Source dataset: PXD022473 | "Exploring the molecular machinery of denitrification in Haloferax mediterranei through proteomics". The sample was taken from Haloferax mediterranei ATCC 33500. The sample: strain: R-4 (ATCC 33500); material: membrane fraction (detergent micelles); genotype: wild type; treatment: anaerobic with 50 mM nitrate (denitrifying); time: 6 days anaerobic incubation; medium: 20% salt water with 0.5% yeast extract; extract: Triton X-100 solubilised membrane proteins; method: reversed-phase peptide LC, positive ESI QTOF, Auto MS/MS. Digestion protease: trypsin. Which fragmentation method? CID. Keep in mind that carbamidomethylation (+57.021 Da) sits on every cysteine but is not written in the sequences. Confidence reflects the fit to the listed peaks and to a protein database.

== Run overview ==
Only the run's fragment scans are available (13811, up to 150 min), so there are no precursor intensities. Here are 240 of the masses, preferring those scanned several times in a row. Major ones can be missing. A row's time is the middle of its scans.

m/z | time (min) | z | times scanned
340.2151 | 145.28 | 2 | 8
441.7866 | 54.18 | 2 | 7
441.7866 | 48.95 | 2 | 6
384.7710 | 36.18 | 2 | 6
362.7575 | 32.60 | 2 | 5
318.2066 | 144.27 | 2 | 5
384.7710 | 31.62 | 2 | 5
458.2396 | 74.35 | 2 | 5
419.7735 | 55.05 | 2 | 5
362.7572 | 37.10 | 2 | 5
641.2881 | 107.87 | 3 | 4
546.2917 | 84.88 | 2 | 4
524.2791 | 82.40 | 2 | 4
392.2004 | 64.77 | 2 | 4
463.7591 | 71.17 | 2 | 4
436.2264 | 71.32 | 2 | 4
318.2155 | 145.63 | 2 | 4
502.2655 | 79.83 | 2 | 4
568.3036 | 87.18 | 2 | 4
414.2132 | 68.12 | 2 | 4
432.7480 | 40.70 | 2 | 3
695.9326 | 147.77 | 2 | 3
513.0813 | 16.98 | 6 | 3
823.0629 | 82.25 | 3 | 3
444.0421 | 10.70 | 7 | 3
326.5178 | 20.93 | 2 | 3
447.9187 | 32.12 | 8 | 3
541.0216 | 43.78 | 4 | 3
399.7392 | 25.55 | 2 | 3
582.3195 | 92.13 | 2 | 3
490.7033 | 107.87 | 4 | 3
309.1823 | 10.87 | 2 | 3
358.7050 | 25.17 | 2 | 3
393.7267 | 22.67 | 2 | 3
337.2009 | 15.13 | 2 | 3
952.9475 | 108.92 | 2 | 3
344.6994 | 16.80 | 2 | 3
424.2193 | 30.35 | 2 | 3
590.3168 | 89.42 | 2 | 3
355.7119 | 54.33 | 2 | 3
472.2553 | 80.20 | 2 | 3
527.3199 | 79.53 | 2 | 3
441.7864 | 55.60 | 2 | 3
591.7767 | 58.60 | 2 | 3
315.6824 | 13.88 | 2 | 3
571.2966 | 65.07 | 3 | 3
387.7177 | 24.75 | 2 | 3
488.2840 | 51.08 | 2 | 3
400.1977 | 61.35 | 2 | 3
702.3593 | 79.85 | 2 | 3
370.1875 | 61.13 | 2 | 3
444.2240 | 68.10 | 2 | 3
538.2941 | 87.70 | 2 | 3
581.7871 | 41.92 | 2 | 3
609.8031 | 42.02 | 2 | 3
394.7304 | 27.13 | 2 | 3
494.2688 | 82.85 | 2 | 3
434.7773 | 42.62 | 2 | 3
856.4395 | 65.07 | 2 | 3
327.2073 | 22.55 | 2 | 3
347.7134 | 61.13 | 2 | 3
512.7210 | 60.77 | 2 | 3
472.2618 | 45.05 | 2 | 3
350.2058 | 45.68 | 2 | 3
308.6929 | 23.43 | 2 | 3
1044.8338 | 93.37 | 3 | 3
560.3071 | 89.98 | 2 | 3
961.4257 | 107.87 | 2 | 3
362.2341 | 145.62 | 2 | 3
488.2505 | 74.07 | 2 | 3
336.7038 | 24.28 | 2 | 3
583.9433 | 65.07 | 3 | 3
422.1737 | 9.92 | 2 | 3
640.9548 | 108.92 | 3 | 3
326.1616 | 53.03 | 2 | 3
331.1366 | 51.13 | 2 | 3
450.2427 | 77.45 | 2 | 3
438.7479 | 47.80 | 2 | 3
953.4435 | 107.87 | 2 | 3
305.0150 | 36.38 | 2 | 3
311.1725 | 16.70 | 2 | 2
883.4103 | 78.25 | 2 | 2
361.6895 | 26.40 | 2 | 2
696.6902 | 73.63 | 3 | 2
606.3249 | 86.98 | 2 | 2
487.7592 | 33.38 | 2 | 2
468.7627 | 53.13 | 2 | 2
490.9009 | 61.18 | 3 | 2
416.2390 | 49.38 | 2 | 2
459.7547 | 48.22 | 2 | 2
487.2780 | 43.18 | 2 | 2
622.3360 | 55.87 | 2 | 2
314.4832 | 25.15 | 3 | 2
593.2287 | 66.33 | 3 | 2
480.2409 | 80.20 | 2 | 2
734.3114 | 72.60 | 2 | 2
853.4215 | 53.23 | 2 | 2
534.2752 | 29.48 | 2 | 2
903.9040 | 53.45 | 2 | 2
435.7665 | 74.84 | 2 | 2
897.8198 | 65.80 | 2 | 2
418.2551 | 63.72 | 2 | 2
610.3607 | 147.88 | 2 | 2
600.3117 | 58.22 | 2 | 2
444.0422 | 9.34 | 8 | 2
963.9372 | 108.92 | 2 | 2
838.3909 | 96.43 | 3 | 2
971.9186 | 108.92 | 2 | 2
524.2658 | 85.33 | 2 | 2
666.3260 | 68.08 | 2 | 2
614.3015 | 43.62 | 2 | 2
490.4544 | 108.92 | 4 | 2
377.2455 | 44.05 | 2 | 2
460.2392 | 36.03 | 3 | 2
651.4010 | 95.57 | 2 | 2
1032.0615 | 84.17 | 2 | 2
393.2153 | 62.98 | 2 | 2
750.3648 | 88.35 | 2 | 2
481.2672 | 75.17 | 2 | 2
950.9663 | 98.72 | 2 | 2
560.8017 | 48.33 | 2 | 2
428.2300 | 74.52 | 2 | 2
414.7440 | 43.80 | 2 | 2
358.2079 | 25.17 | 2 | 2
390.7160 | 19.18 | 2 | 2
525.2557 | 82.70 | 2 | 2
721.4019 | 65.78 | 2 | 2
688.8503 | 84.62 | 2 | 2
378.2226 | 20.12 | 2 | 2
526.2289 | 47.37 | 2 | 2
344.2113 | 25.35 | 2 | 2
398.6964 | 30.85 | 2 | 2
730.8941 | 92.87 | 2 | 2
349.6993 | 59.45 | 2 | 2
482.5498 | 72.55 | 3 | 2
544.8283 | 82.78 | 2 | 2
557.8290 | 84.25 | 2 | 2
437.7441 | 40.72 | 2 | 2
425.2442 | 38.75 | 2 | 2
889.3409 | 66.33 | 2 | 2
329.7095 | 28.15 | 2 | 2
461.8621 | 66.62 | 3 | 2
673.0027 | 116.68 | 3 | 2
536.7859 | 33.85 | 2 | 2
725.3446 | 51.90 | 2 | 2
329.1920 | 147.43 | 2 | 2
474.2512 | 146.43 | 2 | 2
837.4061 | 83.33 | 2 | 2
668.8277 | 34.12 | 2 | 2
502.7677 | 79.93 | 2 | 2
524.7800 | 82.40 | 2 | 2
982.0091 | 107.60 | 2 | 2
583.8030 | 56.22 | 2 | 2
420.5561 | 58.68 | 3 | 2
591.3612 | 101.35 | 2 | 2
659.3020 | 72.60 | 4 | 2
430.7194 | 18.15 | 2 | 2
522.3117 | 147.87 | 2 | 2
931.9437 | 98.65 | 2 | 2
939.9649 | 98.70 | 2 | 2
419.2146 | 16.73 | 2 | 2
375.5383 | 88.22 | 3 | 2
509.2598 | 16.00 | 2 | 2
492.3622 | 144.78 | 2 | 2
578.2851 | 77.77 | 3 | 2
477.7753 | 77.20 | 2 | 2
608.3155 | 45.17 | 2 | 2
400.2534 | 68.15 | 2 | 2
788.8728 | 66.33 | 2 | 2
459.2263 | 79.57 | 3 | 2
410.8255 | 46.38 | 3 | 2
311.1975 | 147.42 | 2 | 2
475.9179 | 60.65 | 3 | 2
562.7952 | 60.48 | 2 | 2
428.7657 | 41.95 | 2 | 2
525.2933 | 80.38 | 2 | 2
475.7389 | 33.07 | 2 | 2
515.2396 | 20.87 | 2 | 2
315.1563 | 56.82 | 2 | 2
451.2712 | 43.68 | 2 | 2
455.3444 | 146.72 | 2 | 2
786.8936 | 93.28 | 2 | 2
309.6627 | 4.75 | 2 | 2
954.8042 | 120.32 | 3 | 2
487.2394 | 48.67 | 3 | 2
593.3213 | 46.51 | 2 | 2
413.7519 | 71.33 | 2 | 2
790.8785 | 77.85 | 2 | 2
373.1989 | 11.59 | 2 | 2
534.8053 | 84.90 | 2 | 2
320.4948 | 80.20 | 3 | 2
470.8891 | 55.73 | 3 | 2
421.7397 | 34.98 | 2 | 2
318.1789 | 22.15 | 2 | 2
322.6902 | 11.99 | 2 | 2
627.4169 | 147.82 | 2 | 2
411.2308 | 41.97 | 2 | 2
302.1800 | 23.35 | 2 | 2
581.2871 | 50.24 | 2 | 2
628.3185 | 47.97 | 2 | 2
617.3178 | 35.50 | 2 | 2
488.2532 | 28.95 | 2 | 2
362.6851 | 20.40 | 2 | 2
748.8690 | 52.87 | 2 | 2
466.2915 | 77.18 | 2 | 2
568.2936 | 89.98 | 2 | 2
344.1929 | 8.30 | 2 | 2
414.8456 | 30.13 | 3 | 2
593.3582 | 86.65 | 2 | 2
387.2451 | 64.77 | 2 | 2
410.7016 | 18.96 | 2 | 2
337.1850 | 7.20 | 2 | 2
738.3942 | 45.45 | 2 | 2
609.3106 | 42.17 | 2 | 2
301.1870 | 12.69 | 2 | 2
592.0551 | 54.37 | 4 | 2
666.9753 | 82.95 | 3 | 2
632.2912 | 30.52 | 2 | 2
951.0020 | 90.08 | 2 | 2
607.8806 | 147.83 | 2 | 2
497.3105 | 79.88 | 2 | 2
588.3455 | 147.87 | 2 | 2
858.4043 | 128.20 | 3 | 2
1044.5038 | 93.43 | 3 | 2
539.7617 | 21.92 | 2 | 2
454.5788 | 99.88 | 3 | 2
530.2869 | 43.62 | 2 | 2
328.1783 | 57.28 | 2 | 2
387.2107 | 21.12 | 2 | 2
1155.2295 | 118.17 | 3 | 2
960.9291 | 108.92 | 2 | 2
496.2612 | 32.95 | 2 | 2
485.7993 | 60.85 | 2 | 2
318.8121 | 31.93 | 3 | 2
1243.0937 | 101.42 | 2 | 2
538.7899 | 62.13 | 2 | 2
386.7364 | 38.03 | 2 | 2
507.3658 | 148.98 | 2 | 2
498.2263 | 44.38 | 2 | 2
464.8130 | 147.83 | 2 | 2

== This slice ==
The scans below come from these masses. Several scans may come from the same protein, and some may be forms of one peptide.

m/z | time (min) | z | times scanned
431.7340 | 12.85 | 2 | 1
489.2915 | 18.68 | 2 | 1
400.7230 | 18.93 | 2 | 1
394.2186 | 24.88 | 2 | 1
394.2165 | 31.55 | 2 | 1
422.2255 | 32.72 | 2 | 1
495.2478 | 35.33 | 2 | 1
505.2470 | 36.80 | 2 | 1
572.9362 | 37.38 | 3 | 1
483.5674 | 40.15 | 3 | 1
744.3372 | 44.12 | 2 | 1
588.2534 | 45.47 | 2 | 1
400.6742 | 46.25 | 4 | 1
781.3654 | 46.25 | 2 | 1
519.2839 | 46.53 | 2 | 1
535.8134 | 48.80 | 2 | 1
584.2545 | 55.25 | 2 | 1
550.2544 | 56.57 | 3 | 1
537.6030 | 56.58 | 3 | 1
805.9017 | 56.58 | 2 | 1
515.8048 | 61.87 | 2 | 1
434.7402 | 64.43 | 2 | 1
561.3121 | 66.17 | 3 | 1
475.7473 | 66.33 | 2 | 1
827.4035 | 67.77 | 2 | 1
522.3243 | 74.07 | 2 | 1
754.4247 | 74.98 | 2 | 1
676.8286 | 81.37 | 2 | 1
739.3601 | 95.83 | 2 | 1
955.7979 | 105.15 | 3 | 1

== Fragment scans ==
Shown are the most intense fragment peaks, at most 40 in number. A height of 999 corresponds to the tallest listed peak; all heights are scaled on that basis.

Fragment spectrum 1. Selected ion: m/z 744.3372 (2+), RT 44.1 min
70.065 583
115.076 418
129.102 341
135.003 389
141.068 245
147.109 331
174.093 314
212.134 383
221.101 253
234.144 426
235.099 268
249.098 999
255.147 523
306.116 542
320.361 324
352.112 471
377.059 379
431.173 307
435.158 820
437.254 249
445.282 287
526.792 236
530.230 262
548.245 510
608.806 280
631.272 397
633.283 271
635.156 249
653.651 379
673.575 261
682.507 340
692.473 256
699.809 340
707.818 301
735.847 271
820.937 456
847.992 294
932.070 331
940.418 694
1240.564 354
Putative peptide: (pyro)-QHGELTEAEFESK
Reliability: 0.90
Source protein: ABC transporter substrate-binding protein (HFX_1692, I3R588)
Fragment assignments: 129.10 = y1-H2O, 221.10 = a2, 234.14 = y2, 249.10 = b2, 306.12 = b3, 431.17 = internal TEAE, 435.16 = b4, 530.23 = b5-H2O, 548.25 = b5, 631.27 = b6-H2O, 940.42 = y8

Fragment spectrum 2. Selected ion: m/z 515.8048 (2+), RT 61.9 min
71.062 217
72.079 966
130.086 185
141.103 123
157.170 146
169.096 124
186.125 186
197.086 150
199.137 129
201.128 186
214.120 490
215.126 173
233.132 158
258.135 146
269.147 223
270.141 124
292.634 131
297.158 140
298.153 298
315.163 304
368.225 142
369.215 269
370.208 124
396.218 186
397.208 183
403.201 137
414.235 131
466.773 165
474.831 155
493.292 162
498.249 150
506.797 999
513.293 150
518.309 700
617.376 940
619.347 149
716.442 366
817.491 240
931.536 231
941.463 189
Putative peptide: VNTVVPFVR
Reliability: 0.99
Source protein: YdbS-like PH domain-containing protein (C439_05715, M0J3E3)
Fragment assignments: 72.08 = imm V, 186.13 = a2, 214.12 = b2, 297.16 = b3-H2O, 315.16 = b3, 396.22 = b4-H2O, 397.21 = b4-NH3, 414.24 = b4, 506.80 = p-H2O++, 513.29 = b5, 518.31 = y4, 617.38 = y5, 716.44 = y6, 817.49 = y7, 931.54 = y8

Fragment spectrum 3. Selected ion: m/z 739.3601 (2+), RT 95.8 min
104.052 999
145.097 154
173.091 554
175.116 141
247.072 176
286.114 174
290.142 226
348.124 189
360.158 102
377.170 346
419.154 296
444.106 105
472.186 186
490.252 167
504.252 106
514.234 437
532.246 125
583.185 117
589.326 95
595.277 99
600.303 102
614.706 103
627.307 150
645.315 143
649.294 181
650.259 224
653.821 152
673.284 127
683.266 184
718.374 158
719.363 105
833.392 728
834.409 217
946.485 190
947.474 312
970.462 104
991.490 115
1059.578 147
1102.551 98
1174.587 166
Putative peptide: ATMDLIDEVLSDR
Reliability: 0.99
Source protein: Probable branched-chain amino acid transport ATP-binding protein LivG (livG-10, I3RB79)
Fragment assignments: 104.05 = imm M, 145.10 = a2, 173.09 = b2, 175.12 = y1, 247.07 = internal MD, 286.11 = b3-H2O, 290.14 = y2, 360.16 = y3-NH3, 377.17 = y3, 419.15 = b4, 490.25 = y4, 514.23 = b5-H2O, 532.25 = b5, 589.33 = y5, 627.31 = b6-H2O, 645.32 = b6, 718.37 = y6, 833.39 = y7, 946.49 = y8, 970.46 = b9-H2O, 1059.58 = y9, 1174.59 = y10

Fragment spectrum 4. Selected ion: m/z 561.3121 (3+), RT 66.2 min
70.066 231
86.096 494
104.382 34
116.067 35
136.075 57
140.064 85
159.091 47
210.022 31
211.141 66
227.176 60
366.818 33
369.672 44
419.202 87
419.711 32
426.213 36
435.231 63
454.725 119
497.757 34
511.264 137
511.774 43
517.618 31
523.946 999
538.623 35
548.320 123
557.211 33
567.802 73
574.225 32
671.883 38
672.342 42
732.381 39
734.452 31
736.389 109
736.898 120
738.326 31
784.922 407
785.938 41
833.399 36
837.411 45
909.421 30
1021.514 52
Putative peptide: LPEERPEVAILYPR
Reliability: 0.99
Source protein: ABC transporter substrate-binding protein (HFX_1692, I3R588)
Fragment assignments: 70.07 = imm P, 86.10 = imm L/I, 136.08 = imm Y, 211.14 = b2, 426.21 = b7++, 435.23 = y3, 511.26 = b9++, 548.32 = y4, 567.80 = b10++, 671.88 = y11++, 736.39 = y12++, 784.92 = y13++, 833.40 = b7-H2O, 1021.51 = b9

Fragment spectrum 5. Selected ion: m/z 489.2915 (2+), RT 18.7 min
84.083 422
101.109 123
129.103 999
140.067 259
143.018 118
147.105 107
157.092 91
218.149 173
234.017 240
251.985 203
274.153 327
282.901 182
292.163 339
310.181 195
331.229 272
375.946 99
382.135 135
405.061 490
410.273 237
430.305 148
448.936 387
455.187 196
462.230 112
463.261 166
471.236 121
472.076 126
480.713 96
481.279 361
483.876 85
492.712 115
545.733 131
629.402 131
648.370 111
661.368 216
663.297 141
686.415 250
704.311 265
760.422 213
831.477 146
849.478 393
Putative peptide: KYGQAVIAK
Reliability: 0.99
Source protein: Uncharacterized protein (HFX_2807, I3R8C0)
Fragment assignments: 101.11 = a1, 129.10 = y1-H2O, 218.15 = y2, 274.15 = b2-H2O, 292.16 = b2, 331.23 = y3, 430.31 = y4, 629.40 = y6, 686.42 = y7, 760.42 = b7, 831.48 = b8, 849.48 = y8

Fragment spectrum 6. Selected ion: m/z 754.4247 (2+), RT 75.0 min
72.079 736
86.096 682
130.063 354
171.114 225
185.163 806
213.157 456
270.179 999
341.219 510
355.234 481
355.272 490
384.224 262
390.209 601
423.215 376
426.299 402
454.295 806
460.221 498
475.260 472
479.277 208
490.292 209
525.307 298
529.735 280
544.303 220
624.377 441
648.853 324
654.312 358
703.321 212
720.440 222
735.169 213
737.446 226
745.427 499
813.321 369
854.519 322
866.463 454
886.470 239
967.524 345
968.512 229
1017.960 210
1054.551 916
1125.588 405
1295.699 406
Putative peptide: LVGLASTIVYTAGSR
Reliability: 0.99
Source protein: YdbS-like PH domain-containing protein (C439_05715, M0J3E3)
Fragment assignments: 72.08 = imm V, 86.10 = imm L/I, 185.16 = a2, 213.16 = b2, 270.18 = b3, 390.21 = y4, 454.30 = b5, 475.26 = y9-H2O++, 624.38 = b7-H2O, 654.31 = y6, 737.45 = b8-H2O, 745.43 = p-H2O++, 854.52 = b9, 866.46 = y8, 967.52 = y9, 1054.55 = y10, 1125.59 = y11, 1295.70 = y13

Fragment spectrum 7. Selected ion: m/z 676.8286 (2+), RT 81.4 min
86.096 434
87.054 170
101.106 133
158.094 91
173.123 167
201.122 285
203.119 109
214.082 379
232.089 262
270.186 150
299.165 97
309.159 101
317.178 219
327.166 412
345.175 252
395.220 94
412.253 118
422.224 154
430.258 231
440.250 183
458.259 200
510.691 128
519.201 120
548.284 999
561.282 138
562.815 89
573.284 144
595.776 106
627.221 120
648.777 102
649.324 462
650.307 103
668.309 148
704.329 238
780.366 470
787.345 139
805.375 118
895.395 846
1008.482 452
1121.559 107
Putative peptide: GSSLLDMTPFER
Reliability: 0.99
Source protein: DUF7973 domain-containing protein (HFX_1603, I3R4Z9)
Fragment assignments: 86.10 = imm L/I, 158.09 = y1-NH3, 201.12 = internal SL, 214.08 = b3-H2O, 232.09 = b3, 317.18 = a4, 327.17 = b4-H2O, 345.18 = b4, 440.25 = b5-H2O, 458.26 = b5, 548.28 = y4, 561.28 = y9++, 573.28 = b6, 649.32 = y5, 668.31 = p-NH3++, 704.33 = b7, 780.37 = y6, 805.38 = b8, 895.40 = y7, 1008.48 = y8, 1121.56 = y9

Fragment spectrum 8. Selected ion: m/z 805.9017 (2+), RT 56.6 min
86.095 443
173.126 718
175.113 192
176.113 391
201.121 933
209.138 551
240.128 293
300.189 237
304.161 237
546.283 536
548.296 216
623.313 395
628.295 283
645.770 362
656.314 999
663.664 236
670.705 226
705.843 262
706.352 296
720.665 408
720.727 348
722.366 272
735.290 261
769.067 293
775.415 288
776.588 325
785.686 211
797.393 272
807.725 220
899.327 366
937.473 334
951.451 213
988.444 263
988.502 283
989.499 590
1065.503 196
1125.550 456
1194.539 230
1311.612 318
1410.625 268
Putative peptide: SIVGEHVDVEELER
Reliability: 0.90
Source protein: A-type ATP synthase subunit I (atpI, I3R1C6)
Fragment assignments: 86.10 = imm L/I, 173.13 = a2, 201.12 = b2, 300.19 = b3, 304.16 = y2, 546.28 = y4, 623.31 = b6, 656.31 = y11++, 705.84 = y12++, 797.39 = p-NH3++, 988.50 = y8, 1065.50 = b10, 1125.55 = y9, 1311.61 = y11

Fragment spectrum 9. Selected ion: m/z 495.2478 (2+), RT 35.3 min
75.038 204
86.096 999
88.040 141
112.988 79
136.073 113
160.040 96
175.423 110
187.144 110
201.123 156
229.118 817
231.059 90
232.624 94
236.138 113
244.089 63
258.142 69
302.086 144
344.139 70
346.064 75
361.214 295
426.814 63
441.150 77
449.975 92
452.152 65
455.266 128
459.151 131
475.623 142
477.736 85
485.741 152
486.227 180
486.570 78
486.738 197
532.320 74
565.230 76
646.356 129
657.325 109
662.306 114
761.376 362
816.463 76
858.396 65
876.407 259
Putative peptide: LDDDGLSVR
Reliability: 0.95
Source protein: Uncharacterized protein (HFX_6275, I3RAY8)
Fragment assignments: 86.10 = imm L/I, 88.04 = imm D, 201.12 = a2, 229.12 = b2, 231.06 = internal DD, 258.14 = internal GLS, 344.14 = b3, 361.21 = y3, 486.74 = p-NH3++, 646.36 = y6, 761.38 = y7, 858.40 = y8-H2O, 876.41 = y8

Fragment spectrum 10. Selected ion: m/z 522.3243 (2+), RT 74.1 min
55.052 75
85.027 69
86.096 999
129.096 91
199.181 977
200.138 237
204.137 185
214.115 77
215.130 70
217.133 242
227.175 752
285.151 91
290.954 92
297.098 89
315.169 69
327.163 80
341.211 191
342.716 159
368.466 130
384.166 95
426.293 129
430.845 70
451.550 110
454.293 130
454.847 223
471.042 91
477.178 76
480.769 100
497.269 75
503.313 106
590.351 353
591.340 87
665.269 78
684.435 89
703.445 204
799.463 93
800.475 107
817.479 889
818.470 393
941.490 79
Putative peptide: LINISSIVGK
Reliability: 0.99
Source protein: 3-ketoacyl-ACP reductase (phaB1, I3R434)
Fragment assignments: 86.10 = imm L/I, 199.18 = a2, 204.14 = y2, 227.18 = b2, 315.17 = internal NIS, 503.31 = y5, 590.35 = y6, 703.45 = y7, 799.46 = y8-H2O, 817.48 = y8

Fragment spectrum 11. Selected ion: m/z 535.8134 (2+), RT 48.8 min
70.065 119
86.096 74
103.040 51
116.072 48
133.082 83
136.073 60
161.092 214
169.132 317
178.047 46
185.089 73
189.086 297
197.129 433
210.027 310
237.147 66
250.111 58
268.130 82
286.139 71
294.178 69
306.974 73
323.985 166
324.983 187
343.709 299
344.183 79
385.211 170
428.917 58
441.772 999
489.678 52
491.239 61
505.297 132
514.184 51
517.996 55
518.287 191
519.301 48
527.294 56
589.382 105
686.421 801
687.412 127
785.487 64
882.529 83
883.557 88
Putative peptide: TSPVPVLTTR
Reliability: 0.90
Source protein: Universal stress protein (uspA, I3R4U2)
Fragment assignments: 70.07 = imm P, 86.10 = imm L/I, 161.09 = a2, 169.13 = internal PV-CO, 189.09 = b2, 197.13 = internal PV, 268.13 = b3-H2O, 286.14 = b3, 294.18 = internal PVP, 343.71 = y6++, 385.21 = b4, 441.77 = y8++, 527.29 = p-NH3++, 686.42 = y6, 785.49 = y7, 882.53 = y8

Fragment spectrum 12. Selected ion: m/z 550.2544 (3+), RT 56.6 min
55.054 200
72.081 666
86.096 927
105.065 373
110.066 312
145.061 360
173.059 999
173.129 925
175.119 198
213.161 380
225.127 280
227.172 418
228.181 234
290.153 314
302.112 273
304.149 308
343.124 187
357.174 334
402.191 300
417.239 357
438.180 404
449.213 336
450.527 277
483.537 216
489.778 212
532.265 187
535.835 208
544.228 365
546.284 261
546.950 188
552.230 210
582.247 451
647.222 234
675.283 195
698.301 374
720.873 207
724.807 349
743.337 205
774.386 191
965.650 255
Relative to scan 8, the neutral mass is about 37.95 Da heavier. Recurring here: that scan's y4. Moved by the same mass, divided by the ion's charge: scan 8's y11++ to 675.28, y12++ to 724.81.
Putative peptide: SIVGEHVDVEELER with a calcium ion in place of two protons (+37.947 Da) (unlocalised)
Reliability: 0.90
Source protein: A-type ATP synthase subunit I (atpI, I3R1C6)
Fragment assignments: 72.08 = imm V, 86.10 = imm L/I, 173.13 = a2, 175.12 = y1, 417.24 = y3, 438.18 = b8++, 546.28 = y4, 552.23 = b10++, 582.25 = y9++, 675.28 = y11++, 724.81 = y12++, 774.39 = y6

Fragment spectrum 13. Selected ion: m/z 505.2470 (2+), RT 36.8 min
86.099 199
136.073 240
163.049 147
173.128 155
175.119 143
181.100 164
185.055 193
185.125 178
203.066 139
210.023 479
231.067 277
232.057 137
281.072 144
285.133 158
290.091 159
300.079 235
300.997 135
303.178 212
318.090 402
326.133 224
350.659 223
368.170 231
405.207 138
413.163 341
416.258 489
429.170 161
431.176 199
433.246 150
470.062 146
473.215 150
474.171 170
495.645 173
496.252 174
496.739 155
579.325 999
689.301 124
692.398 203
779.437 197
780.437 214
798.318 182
Putative peptide: DDSLYLQR
Reliability: 0.90
Source protein: YdbS-like PH domain-containing protein (C439_05715, M0J3E3)
Fragment assignments: 86.10 = imm L/I, 175.12 = y1, 203.07 = a2, 300.08 = b3-H2O, 303.18 = y2, 318.09 = b3, 413.16 = b4-H2O, 416.26 = y3, 431.18 = b4, 496.25 = p-H2O++, 496.74 = p-NH3++, 579.33 = y4, 689.30 = b6-H2O, 692.40 = y5, 779.44 = y6

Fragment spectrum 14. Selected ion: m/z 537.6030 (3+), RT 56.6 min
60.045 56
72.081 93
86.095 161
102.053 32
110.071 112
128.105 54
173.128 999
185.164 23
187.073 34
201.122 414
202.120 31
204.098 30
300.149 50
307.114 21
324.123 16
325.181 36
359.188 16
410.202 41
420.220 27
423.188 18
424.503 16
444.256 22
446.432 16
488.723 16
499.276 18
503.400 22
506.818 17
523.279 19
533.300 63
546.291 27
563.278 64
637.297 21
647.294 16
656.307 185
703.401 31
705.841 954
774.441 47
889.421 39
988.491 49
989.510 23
Same neutral mass as scan 8, at another charge and at about the same time. The peaks in common include scan 8's b2, y4, y8, y11++ and y12++.
Putative peptide: SIVGEHVDVEELER
Reliability: 0.90
Source protein: A-type ATP synthase subunit I (atpI, I3R1C6)
Fragment assignments: 60.05 = a1, 72.08 = imm V, 86.10 = imm L/I, 102.05 = imm E, 110.07 = imm H, 173.13 = a2, 201.12 = b2, 410.20 = b8-H2O++, 546.29 = y4, 563.28 = y9++, 647.29 = y11-H2O++, 656.31 = y11++, 705.84 = y12++, 889.42 = y7, 988.49 = y8
Probable second peptide in the scan: EGIAGIISTGR/2 at m/z 537.30, with 420.22 = y4, 533.30 = y5, 703.40 = y7, 774.44 = y8

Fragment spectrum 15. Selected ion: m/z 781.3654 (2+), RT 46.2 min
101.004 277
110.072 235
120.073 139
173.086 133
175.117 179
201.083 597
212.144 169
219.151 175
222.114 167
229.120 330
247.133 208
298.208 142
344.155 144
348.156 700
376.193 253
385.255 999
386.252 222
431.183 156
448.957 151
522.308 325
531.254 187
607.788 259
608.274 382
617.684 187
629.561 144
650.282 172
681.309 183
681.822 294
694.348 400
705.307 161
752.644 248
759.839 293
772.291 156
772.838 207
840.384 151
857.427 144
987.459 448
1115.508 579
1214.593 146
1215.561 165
Putative peptide: AEFVEEYGDHPIR
Reliability: 0.99
Source protein: Uncharacterized protein (HFX_2807, I3R8C0)
Fragment assignments: 110.07 = imm H, 175.12 = y1, 201.08 = b2, 229.12 = internal VE, 348.16 = b3, 385.26 = y3, 522.31 = y4, 607.79 = y10++, 705.31 = b6, 840.38 = y7-NH3, 857.43 = y7, 1115.51 = y9, 1214.59 = y10

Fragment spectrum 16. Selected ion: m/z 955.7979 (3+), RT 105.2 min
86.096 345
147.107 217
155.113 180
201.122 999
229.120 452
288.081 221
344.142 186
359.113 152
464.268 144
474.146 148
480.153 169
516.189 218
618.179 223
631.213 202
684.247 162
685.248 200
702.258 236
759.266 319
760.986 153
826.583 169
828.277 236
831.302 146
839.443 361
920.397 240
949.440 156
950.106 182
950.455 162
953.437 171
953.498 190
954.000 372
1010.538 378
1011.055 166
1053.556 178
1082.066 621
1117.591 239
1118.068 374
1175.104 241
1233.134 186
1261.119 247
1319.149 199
Putative peptide: unassigned

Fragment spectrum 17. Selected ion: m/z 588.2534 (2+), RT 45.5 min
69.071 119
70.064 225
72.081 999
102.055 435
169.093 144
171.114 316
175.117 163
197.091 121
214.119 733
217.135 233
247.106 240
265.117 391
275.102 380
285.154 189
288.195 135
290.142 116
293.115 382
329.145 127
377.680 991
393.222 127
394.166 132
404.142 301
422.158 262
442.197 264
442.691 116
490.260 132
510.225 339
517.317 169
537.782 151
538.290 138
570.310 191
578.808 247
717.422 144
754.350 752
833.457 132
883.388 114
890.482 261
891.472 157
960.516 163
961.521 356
Putative peptide: EYEPFGYDR
Reliability: 0.99
Source protein: A-type ATP synthase subunit I (atpI, I3R1C6)
Fragment assignments: 70.06 = imm P, 102.06 = a1, 175.12 = y1, 247.11 = y4-NH3++, 265.12 = a2, 275.10 = b2-H2O, 290.14 = y2, 293.12 = b2, 329.15 = y5++, 377.68 = y6++, 394.17 = a3, 404.14 = b3-H2O, 422.16 = b3, 442.20 = y7++, 510.23 = y4, 754.35 = y6, 883.39 = y7

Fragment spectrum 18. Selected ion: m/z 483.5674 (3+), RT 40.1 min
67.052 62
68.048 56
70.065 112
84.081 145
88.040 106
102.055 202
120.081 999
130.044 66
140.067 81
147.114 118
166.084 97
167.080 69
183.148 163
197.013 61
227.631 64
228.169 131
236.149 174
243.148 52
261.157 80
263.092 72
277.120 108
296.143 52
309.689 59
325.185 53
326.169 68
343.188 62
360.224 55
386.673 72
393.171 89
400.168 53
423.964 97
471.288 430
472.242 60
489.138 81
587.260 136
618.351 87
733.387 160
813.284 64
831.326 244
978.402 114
Putative peptide: KVDEDEDFPLNK
Reliability: 0.99
Source protein: Uncharacterized protein (HFX_2807, I3R8C0)
Fragment assignments: 70.07 = imm P, 84.08 = imm K-NH3, 88.04 = imm D, 102.06 = imm E, 120.08 = imm F, 147.11 = y1, 228.17 = b2, 236.15 = y4++, 261.16 = y2, 309.69 = y5++, 325.19 = b3-H2O, 326.17 = b3-NH3, 471.29 = y4, 472.24 = b4, 587.26 = b5, 618.35 = y5, 733.39 = y6, 831.33 = b7, 978.40 = b8

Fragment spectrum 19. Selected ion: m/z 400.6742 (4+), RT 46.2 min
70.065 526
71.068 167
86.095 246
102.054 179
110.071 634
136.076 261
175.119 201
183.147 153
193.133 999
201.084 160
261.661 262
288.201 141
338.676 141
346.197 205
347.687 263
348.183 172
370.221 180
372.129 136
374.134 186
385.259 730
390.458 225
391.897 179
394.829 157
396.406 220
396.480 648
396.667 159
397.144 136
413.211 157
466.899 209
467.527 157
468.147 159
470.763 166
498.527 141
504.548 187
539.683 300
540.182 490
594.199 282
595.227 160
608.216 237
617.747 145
Compared with scan 15, this peptide measures about 37.95 Da heavier. The peaks in common include that scan's b2, y1 and y3.
Putative peptide: AEFVEEYGDHPIR and a potassium ion in place of a proton (+37.956 Da), position not fixed by the fragments
Reliability: 0.90
Source protein: Uncharacterized protein (HFX_2807, I3R8C0)
Fragment assignments: 70.07 = imm P, 86.10 = imm L/I, 102.05 = imm E, 110.07 = imm H, 136.08 = imm Y, 175.12 = y1, 193.13 = y3++, 201.08 = b2, 261.66 = y4++, 288.20 = y2, 338.68 = y6-H2O++, 347.69 = y6++, 385.26 = y3, 608.22 = b10++

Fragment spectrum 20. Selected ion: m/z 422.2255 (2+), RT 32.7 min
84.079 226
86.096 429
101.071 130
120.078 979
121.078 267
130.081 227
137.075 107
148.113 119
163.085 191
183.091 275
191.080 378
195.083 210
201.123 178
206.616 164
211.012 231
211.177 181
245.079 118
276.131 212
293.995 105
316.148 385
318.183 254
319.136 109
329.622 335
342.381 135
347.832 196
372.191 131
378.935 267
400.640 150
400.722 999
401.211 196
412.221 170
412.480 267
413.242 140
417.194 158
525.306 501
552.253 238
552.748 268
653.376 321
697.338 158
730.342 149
Putative peptide: (carb)-FQLHGAK
Reliability: 0.85
Next best: none of these (confidence 0.15)
Source protein: A-type ATP synthase subunit I (atpI, I3R1C6)
Fragment assignments: 84.08 = imm K-NH3, 86.10 = imm L/I, 101.07 = imm Q, 120.08 = imm F, 163.09 = a1, 191.08 = b1, 201.12 = y2-NH3, 206.62 = y4++, 319.14 = b2, 412.22 = y4, 525.31 = y5, 552.25 = b4-NH3, 653.38 = y6, 697.34 = b6

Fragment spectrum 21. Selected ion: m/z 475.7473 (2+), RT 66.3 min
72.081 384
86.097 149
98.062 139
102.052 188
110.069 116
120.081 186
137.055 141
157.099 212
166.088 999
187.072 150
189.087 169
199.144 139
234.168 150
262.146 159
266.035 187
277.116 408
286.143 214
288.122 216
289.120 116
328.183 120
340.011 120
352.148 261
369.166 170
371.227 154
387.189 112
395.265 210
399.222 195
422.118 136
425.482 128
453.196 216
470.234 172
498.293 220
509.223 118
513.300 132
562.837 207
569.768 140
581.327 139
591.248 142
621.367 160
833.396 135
Putative peptide: VADIVTGEF
Reliability: 0.90
Source protein: ABC transporter substrate-binding protein (HFX_1692, I3R588)
Fragment assignments: 72.08 = imm V, 86.10 = imm L/I, 120.08 = imm F, 166.09 = y1, 187.07 = internal AD, 277.12 = y2-H2O, 286.14 = b3, 352.15 = y3, 371.23 = a4, 387.19 = internal VTGE, 399.22 = b4, 453.20 = y4, 498.29 = b5, 581.33 = b6-H2O, 833.40 = y8-H2O

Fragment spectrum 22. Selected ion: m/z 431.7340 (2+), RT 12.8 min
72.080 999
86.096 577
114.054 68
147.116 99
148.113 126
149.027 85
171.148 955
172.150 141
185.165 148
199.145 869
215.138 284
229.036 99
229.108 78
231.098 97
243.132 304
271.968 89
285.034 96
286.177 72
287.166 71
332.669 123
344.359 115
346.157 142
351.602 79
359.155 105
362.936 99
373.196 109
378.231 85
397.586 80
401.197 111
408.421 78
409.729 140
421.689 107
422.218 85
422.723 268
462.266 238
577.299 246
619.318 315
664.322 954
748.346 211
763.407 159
Putative peptide: VVSDVTSR
Reliability: 0.95
Source protein: ABC transporter substrate-binding protein (HFX_1692, I3R588)
Fragment assignments: 72.08 = imm V, 171.15 = a2, 172.15 = a2 13C, 199.15 = b2, 286.18 = b3, 332.67 = y6++, 373.20 = y7-H2O++, 401.20 = b4, 422.72 = p-H2O++, 462.27 = y4, 577.30 = y5, 664.32 = y6, 763.41 = y7

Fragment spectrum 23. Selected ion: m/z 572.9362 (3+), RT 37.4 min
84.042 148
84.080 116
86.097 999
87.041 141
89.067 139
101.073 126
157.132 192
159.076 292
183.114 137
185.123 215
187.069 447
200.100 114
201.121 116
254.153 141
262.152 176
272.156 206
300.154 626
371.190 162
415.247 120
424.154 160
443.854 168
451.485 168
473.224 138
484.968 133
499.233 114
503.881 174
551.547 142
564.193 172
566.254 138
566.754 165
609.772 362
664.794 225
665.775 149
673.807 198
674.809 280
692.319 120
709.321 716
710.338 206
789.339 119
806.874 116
Putative peptide: DALAQSDVQNFHESR
Reliability: 0.90
Source protein: ABC transporter substrate-binding protein (HFX_1692, I3R588)
Fragment assignments: 86.10 = imm L/I, 159.08 = a2, 187.07 = b2, 200.10 = internal AQ, 262.15 = y2, 272.16 = a3, 300.15 = b3, 371.19 = b4, 566.25 = y9++, 566.75 = y9++ 13C, 609.77 = y10++, 664.79 = y11-H2O++, 673.81 = y11++, 709.32 = y12++

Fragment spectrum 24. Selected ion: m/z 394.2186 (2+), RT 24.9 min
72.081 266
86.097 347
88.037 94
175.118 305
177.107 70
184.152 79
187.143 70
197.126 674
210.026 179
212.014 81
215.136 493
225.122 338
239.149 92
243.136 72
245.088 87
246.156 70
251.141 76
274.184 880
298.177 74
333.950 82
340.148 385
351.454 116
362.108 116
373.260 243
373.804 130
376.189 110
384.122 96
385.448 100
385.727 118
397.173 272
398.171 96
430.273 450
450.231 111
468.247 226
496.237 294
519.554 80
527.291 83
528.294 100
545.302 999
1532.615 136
Putative peptide: EIDGVVR
Reliability: 0.99
Source protein: EthD family reductase (HFX_6035, I3RAA2)
Fragment assignments: 72.08 = imm V, 86.10 = imm L/I, 175.12 = y1, 215.14 = a2, 225.12 = b2-H2O, 243.14 = b2, 274.18 = y2, 340.15 = b3-H2O, 373.26 = y3, 397.17 = b4-H2O, 430.27 = y4, 496.24 = b5-H2O, 527.29 = y5-H2O, 545.30 = y5

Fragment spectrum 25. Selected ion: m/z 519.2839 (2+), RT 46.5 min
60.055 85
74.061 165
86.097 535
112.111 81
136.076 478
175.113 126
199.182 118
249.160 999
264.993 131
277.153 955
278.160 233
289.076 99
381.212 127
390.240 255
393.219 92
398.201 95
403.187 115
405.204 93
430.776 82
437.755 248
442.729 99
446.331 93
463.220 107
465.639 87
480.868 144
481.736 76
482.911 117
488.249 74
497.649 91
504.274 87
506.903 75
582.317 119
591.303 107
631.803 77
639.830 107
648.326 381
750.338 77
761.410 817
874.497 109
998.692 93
Putative peptide: YLLGSVTER
Reliability: 0.80
Next best: YLIGSVTER (confidence 0.20)
Source protein: Universal stress protein (uspA, I3R4U2)
Fragment assignments, assuming the first: 74.06 = imm T, 86.10 = imm L/I, 136.08 = imm Y, 249.16 = a2, 277.15 = b2, 381.21 = y7++, 390.24 = b3, 405.20 = y3, 437.76 = y8++, 504.27 = y4, 591.30 = y5, 648.33 = y6, 761.41 = y7, 874.50 = y8

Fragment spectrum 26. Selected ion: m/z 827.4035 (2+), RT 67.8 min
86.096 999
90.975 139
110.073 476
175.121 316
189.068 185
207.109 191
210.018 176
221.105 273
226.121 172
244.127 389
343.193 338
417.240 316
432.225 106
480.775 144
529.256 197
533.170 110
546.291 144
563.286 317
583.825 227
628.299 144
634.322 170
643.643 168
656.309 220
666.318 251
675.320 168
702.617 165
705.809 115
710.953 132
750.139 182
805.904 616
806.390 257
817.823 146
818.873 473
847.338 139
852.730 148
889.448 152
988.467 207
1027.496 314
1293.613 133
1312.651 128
Compared with scan 8, this peptide measures about 43.00 Da heavier. Shared peaks include that scan's y4 and y11++. Moved by the same mass: scan 8's b2 to 244.13, b3 to 343.19, b6 to 666.32.
Putative peptide: (carb)-SIVGEHVDVEELER
Reliability: 0.90
Source protein: A-type ATP synthase subunit I (atpI, I3R1C6)
Fragment assignments: 86.10 = imm L/I, 110.07 = imm H, 175.12 = y1, 226.12 = b2-H2O, 244.13 = b2, 343.19 = b3, 417.24 = y3, 529.26 = b5, 546.29 = y4, 563.29 = y9++, 656.31 = y11++, 666.32 = b6, 675.32 = y5, 1293.61 = y11-H2O

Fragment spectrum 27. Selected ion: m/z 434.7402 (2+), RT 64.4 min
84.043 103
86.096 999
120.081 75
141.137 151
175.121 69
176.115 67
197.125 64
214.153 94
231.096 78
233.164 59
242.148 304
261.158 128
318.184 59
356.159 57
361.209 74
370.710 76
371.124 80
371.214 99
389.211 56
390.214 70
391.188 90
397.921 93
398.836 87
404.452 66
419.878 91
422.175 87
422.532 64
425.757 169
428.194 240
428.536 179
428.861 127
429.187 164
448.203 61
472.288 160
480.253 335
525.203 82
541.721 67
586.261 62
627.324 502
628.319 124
Putative peptide: AGIFGFTR
Reliability: 0.90
Source protein: 3-ketoacyl-ACP reductase (phaB1, I3R434)
Fragment assignments: 86.10 = imm L/I, 120.08 = imm F, 175.12 = y1, 214.15 = a3, 233.16 = internal IF-CO, 242.15 = b3, 261.16 = internal IF, 370.71 = y6++, 371.21 = b4-H2O, 389.21 = b4, 390.21 = y7-H2O++, 480.25 = y4, 627.32 = y5

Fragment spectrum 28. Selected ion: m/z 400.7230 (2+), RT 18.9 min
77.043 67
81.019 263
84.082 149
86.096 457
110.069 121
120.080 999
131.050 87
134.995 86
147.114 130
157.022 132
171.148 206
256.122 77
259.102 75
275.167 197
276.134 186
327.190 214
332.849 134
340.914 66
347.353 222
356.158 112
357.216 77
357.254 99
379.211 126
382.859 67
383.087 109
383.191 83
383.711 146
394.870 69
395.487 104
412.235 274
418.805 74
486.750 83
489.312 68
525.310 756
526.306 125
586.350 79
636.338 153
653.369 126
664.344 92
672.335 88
Relative to scan 20, this peptide measures about 43.00 Da lighter. The peaks in common include that scan's y5 and y6. Moved by the same mass: that scan's b2 to 276.13.
Putative peptide: FQLHGAK
Reliability: 0.95
Source protein: A-type ATP synthase subunit I (atpI, I3R1C6)
Fragment assignments: 84.08 = imm K-NH3, 86.10 = imm L/I, 110.07 = imm H, 120.08 = imm F, 147.11 = y1, 275.17 = y3, 276.13 = b2, 327.19 = y6++, 379.21 = internal QLH, 412.24 = y4, 525.31 = y5, 636.34 = y6-NH3, 653.37 = y6

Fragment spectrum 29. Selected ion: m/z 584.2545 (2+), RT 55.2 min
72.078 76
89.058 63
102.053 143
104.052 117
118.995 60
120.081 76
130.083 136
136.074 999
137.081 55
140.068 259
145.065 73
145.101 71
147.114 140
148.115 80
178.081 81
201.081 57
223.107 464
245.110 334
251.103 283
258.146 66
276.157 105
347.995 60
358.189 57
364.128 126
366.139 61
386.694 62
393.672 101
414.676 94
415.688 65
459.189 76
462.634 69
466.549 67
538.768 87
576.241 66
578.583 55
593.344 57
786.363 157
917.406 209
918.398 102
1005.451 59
Putative peptide: YSMYEAFEK
Reliability: 0.99
Source protein: ABC transporter substrate-binding protein (HFX_1692, I3R588)
Fragment assignments: 104.05 = imm M, 120.08 = imm F, 136.07 = imm Y, 147.11 = y1, 223.11 = a2, 251.10 = b2, 258.15 = y2-H2O, 276.16 = y2, 364.13 = b3-H2O, 786.36 = y6, 917.41 = y7

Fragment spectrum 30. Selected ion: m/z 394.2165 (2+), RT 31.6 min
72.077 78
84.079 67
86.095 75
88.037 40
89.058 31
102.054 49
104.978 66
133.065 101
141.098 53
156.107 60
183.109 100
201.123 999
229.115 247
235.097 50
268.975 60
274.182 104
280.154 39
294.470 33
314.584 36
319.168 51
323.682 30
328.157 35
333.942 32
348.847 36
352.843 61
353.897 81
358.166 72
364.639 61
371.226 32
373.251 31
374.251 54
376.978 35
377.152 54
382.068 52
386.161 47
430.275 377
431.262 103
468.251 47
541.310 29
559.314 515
Putative peptide: DIEGVVR
Reliability: 0.90
Source protein: EthD family reductase (HFX_6035, I3RAA2)
Fragment assignments: 86.10 = imm L/I, 88.04 = a1, 102.05 = imm E, 201.12 = a2, 229.12 = b2, 274.18 = y2, 358.17 = b3, 373.25 = y3, 430.28 = y4, 541.31 = y5-H2O, 559.31 = y5

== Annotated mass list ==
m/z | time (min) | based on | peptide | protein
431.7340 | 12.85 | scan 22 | VVSDVTSR | ABC transporter substrate-binding protein (I3R588)
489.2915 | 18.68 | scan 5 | KYGQAVIAK | Uncharacterized protein (I3R8C0)
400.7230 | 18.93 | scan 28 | FQLHGAK | atpI
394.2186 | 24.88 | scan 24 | EIDGVVR | EthD family reductase (I3RAA2)
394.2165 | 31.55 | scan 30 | DIEGVVR | EthD family reductase (I3RAA2)
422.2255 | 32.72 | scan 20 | (carb)-FQLHGAK | atpI
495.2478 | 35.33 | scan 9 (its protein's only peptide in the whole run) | LDDDGLSVR | Uncharacterized protein (I3RAY8) (rests on one peptide)
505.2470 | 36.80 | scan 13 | DDSLYLQR | YdbS-like PH domain-containing protein (M0J3E3)
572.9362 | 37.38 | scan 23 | DALAQSDVQNFHESR | ABC transporter substrate-binding protein (I3R588)
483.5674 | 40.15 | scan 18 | KVDEDEDFPLNK | Uncharacterized protein (I3R8C0)
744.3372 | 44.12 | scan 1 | (pyro)-QHGELTEAEFESK | ABC transporter substrate-binding protein (I3R588)
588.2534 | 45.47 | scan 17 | EYEPFGYDR | atpI
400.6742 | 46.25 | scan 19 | AEFVEEYGDHPIR, carrying a potassium ion in place of a proton (+37.956 Da) at an undetermined site | Uncharacterized protein (I3R8C0)
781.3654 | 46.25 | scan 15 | AEFVEEYGDHPIR | Uncharacterized protein (I3R8C0)
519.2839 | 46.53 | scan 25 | YLLGSVTER (I or L uncertain) | uspA
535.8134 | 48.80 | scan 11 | TSPVPVLTTR | uspA
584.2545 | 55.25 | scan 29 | YSMYEAFEK | ABC transporter substrate-binding protein (I3R588)
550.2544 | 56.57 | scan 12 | SIVGEHVDVEELER plus a calcium ion in place of two protons (+37.947 Da), site not determined | atpI
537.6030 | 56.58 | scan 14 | SIVGEHVDVEELER | atpI
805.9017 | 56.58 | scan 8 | SIVGEHVDVEELER | atpI
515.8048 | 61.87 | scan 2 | VNTVVPFVR | YdbS-like PH domain-containing protein (M0J3E3)
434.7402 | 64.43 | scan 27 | AGIFGFTR | phaB1
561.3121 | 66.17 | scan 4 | LPEERPEVAILYPR | ABC transporter substrate-binding protein (I3R588)
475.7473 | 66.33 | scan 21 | VADIVTGEF | ABC transporter substrate-binding protein (I3R588)
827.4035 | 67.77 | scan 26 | (carb)-SIVGEHVDVEELER | atpI
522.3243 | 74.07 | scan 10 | LINISSIVGK | phaB1
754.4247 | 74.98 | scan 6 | LVGLASTIVYTAGSR | YdbS-like PH domain-containing protein (M0J3E3)
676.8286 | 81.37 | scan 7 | GSSLLDMTPFER | DUF7973 domain-containing protein (I3R4Z9)
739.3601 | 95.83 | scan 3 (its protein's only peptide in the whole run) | ATMDLIDEVLSDR | livG-10 (rests on one peptide)
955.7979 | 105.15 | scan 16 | unknown | -

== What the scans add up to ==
- Scans 1, 4, 21, 22, 23 and 29: 6 peptides of ABC transporter substrate-binding protein (HFX_1692, I3R588). These scans cover residues 201-209, 230-251, 279-293, 313-325 and 387-395 of its 395 residues.
- Scans 2, 6 and 13: 3 peptides of YdbS-like PH domain-containing protein (C439_05715, M0J3E3). These scans cover residues 73-80, 86-94 and 108-122 of its 156 residues.
- Scans 5, 15, 18 and 19: 3 peptides of Uncharacterized protein (HFX_2807, I3R8C0). These scans cover residues 18-51 of its 106 residues.
- Scans 8, 12, 14, 17, 20, 26 and 28: 3 peptides of A-type ATP synthase subunit I (atpI, I3R1C6). These scans cover residues 298-311, 504-510 and 715-723 of its 729 residues.
- Scans 10 and 27: 2 peptides of 3-ketoacyl-ACP reductase (phaB1, I3R434). These scans cover residues 135-144 and 158-165 of its 245 residues.
- Scans 11 and 25: 2 peptides of Universal stress protein (uspA, I3R4U2). These scans cover residues 118-126 and 130-139 of its 162 residues.
- Scans 24 and 30: 2 peptides of EthD family reductase (HFX_6035, I3RAA2). These scans cover residues 33-39 and 155-161 of its 244 residues.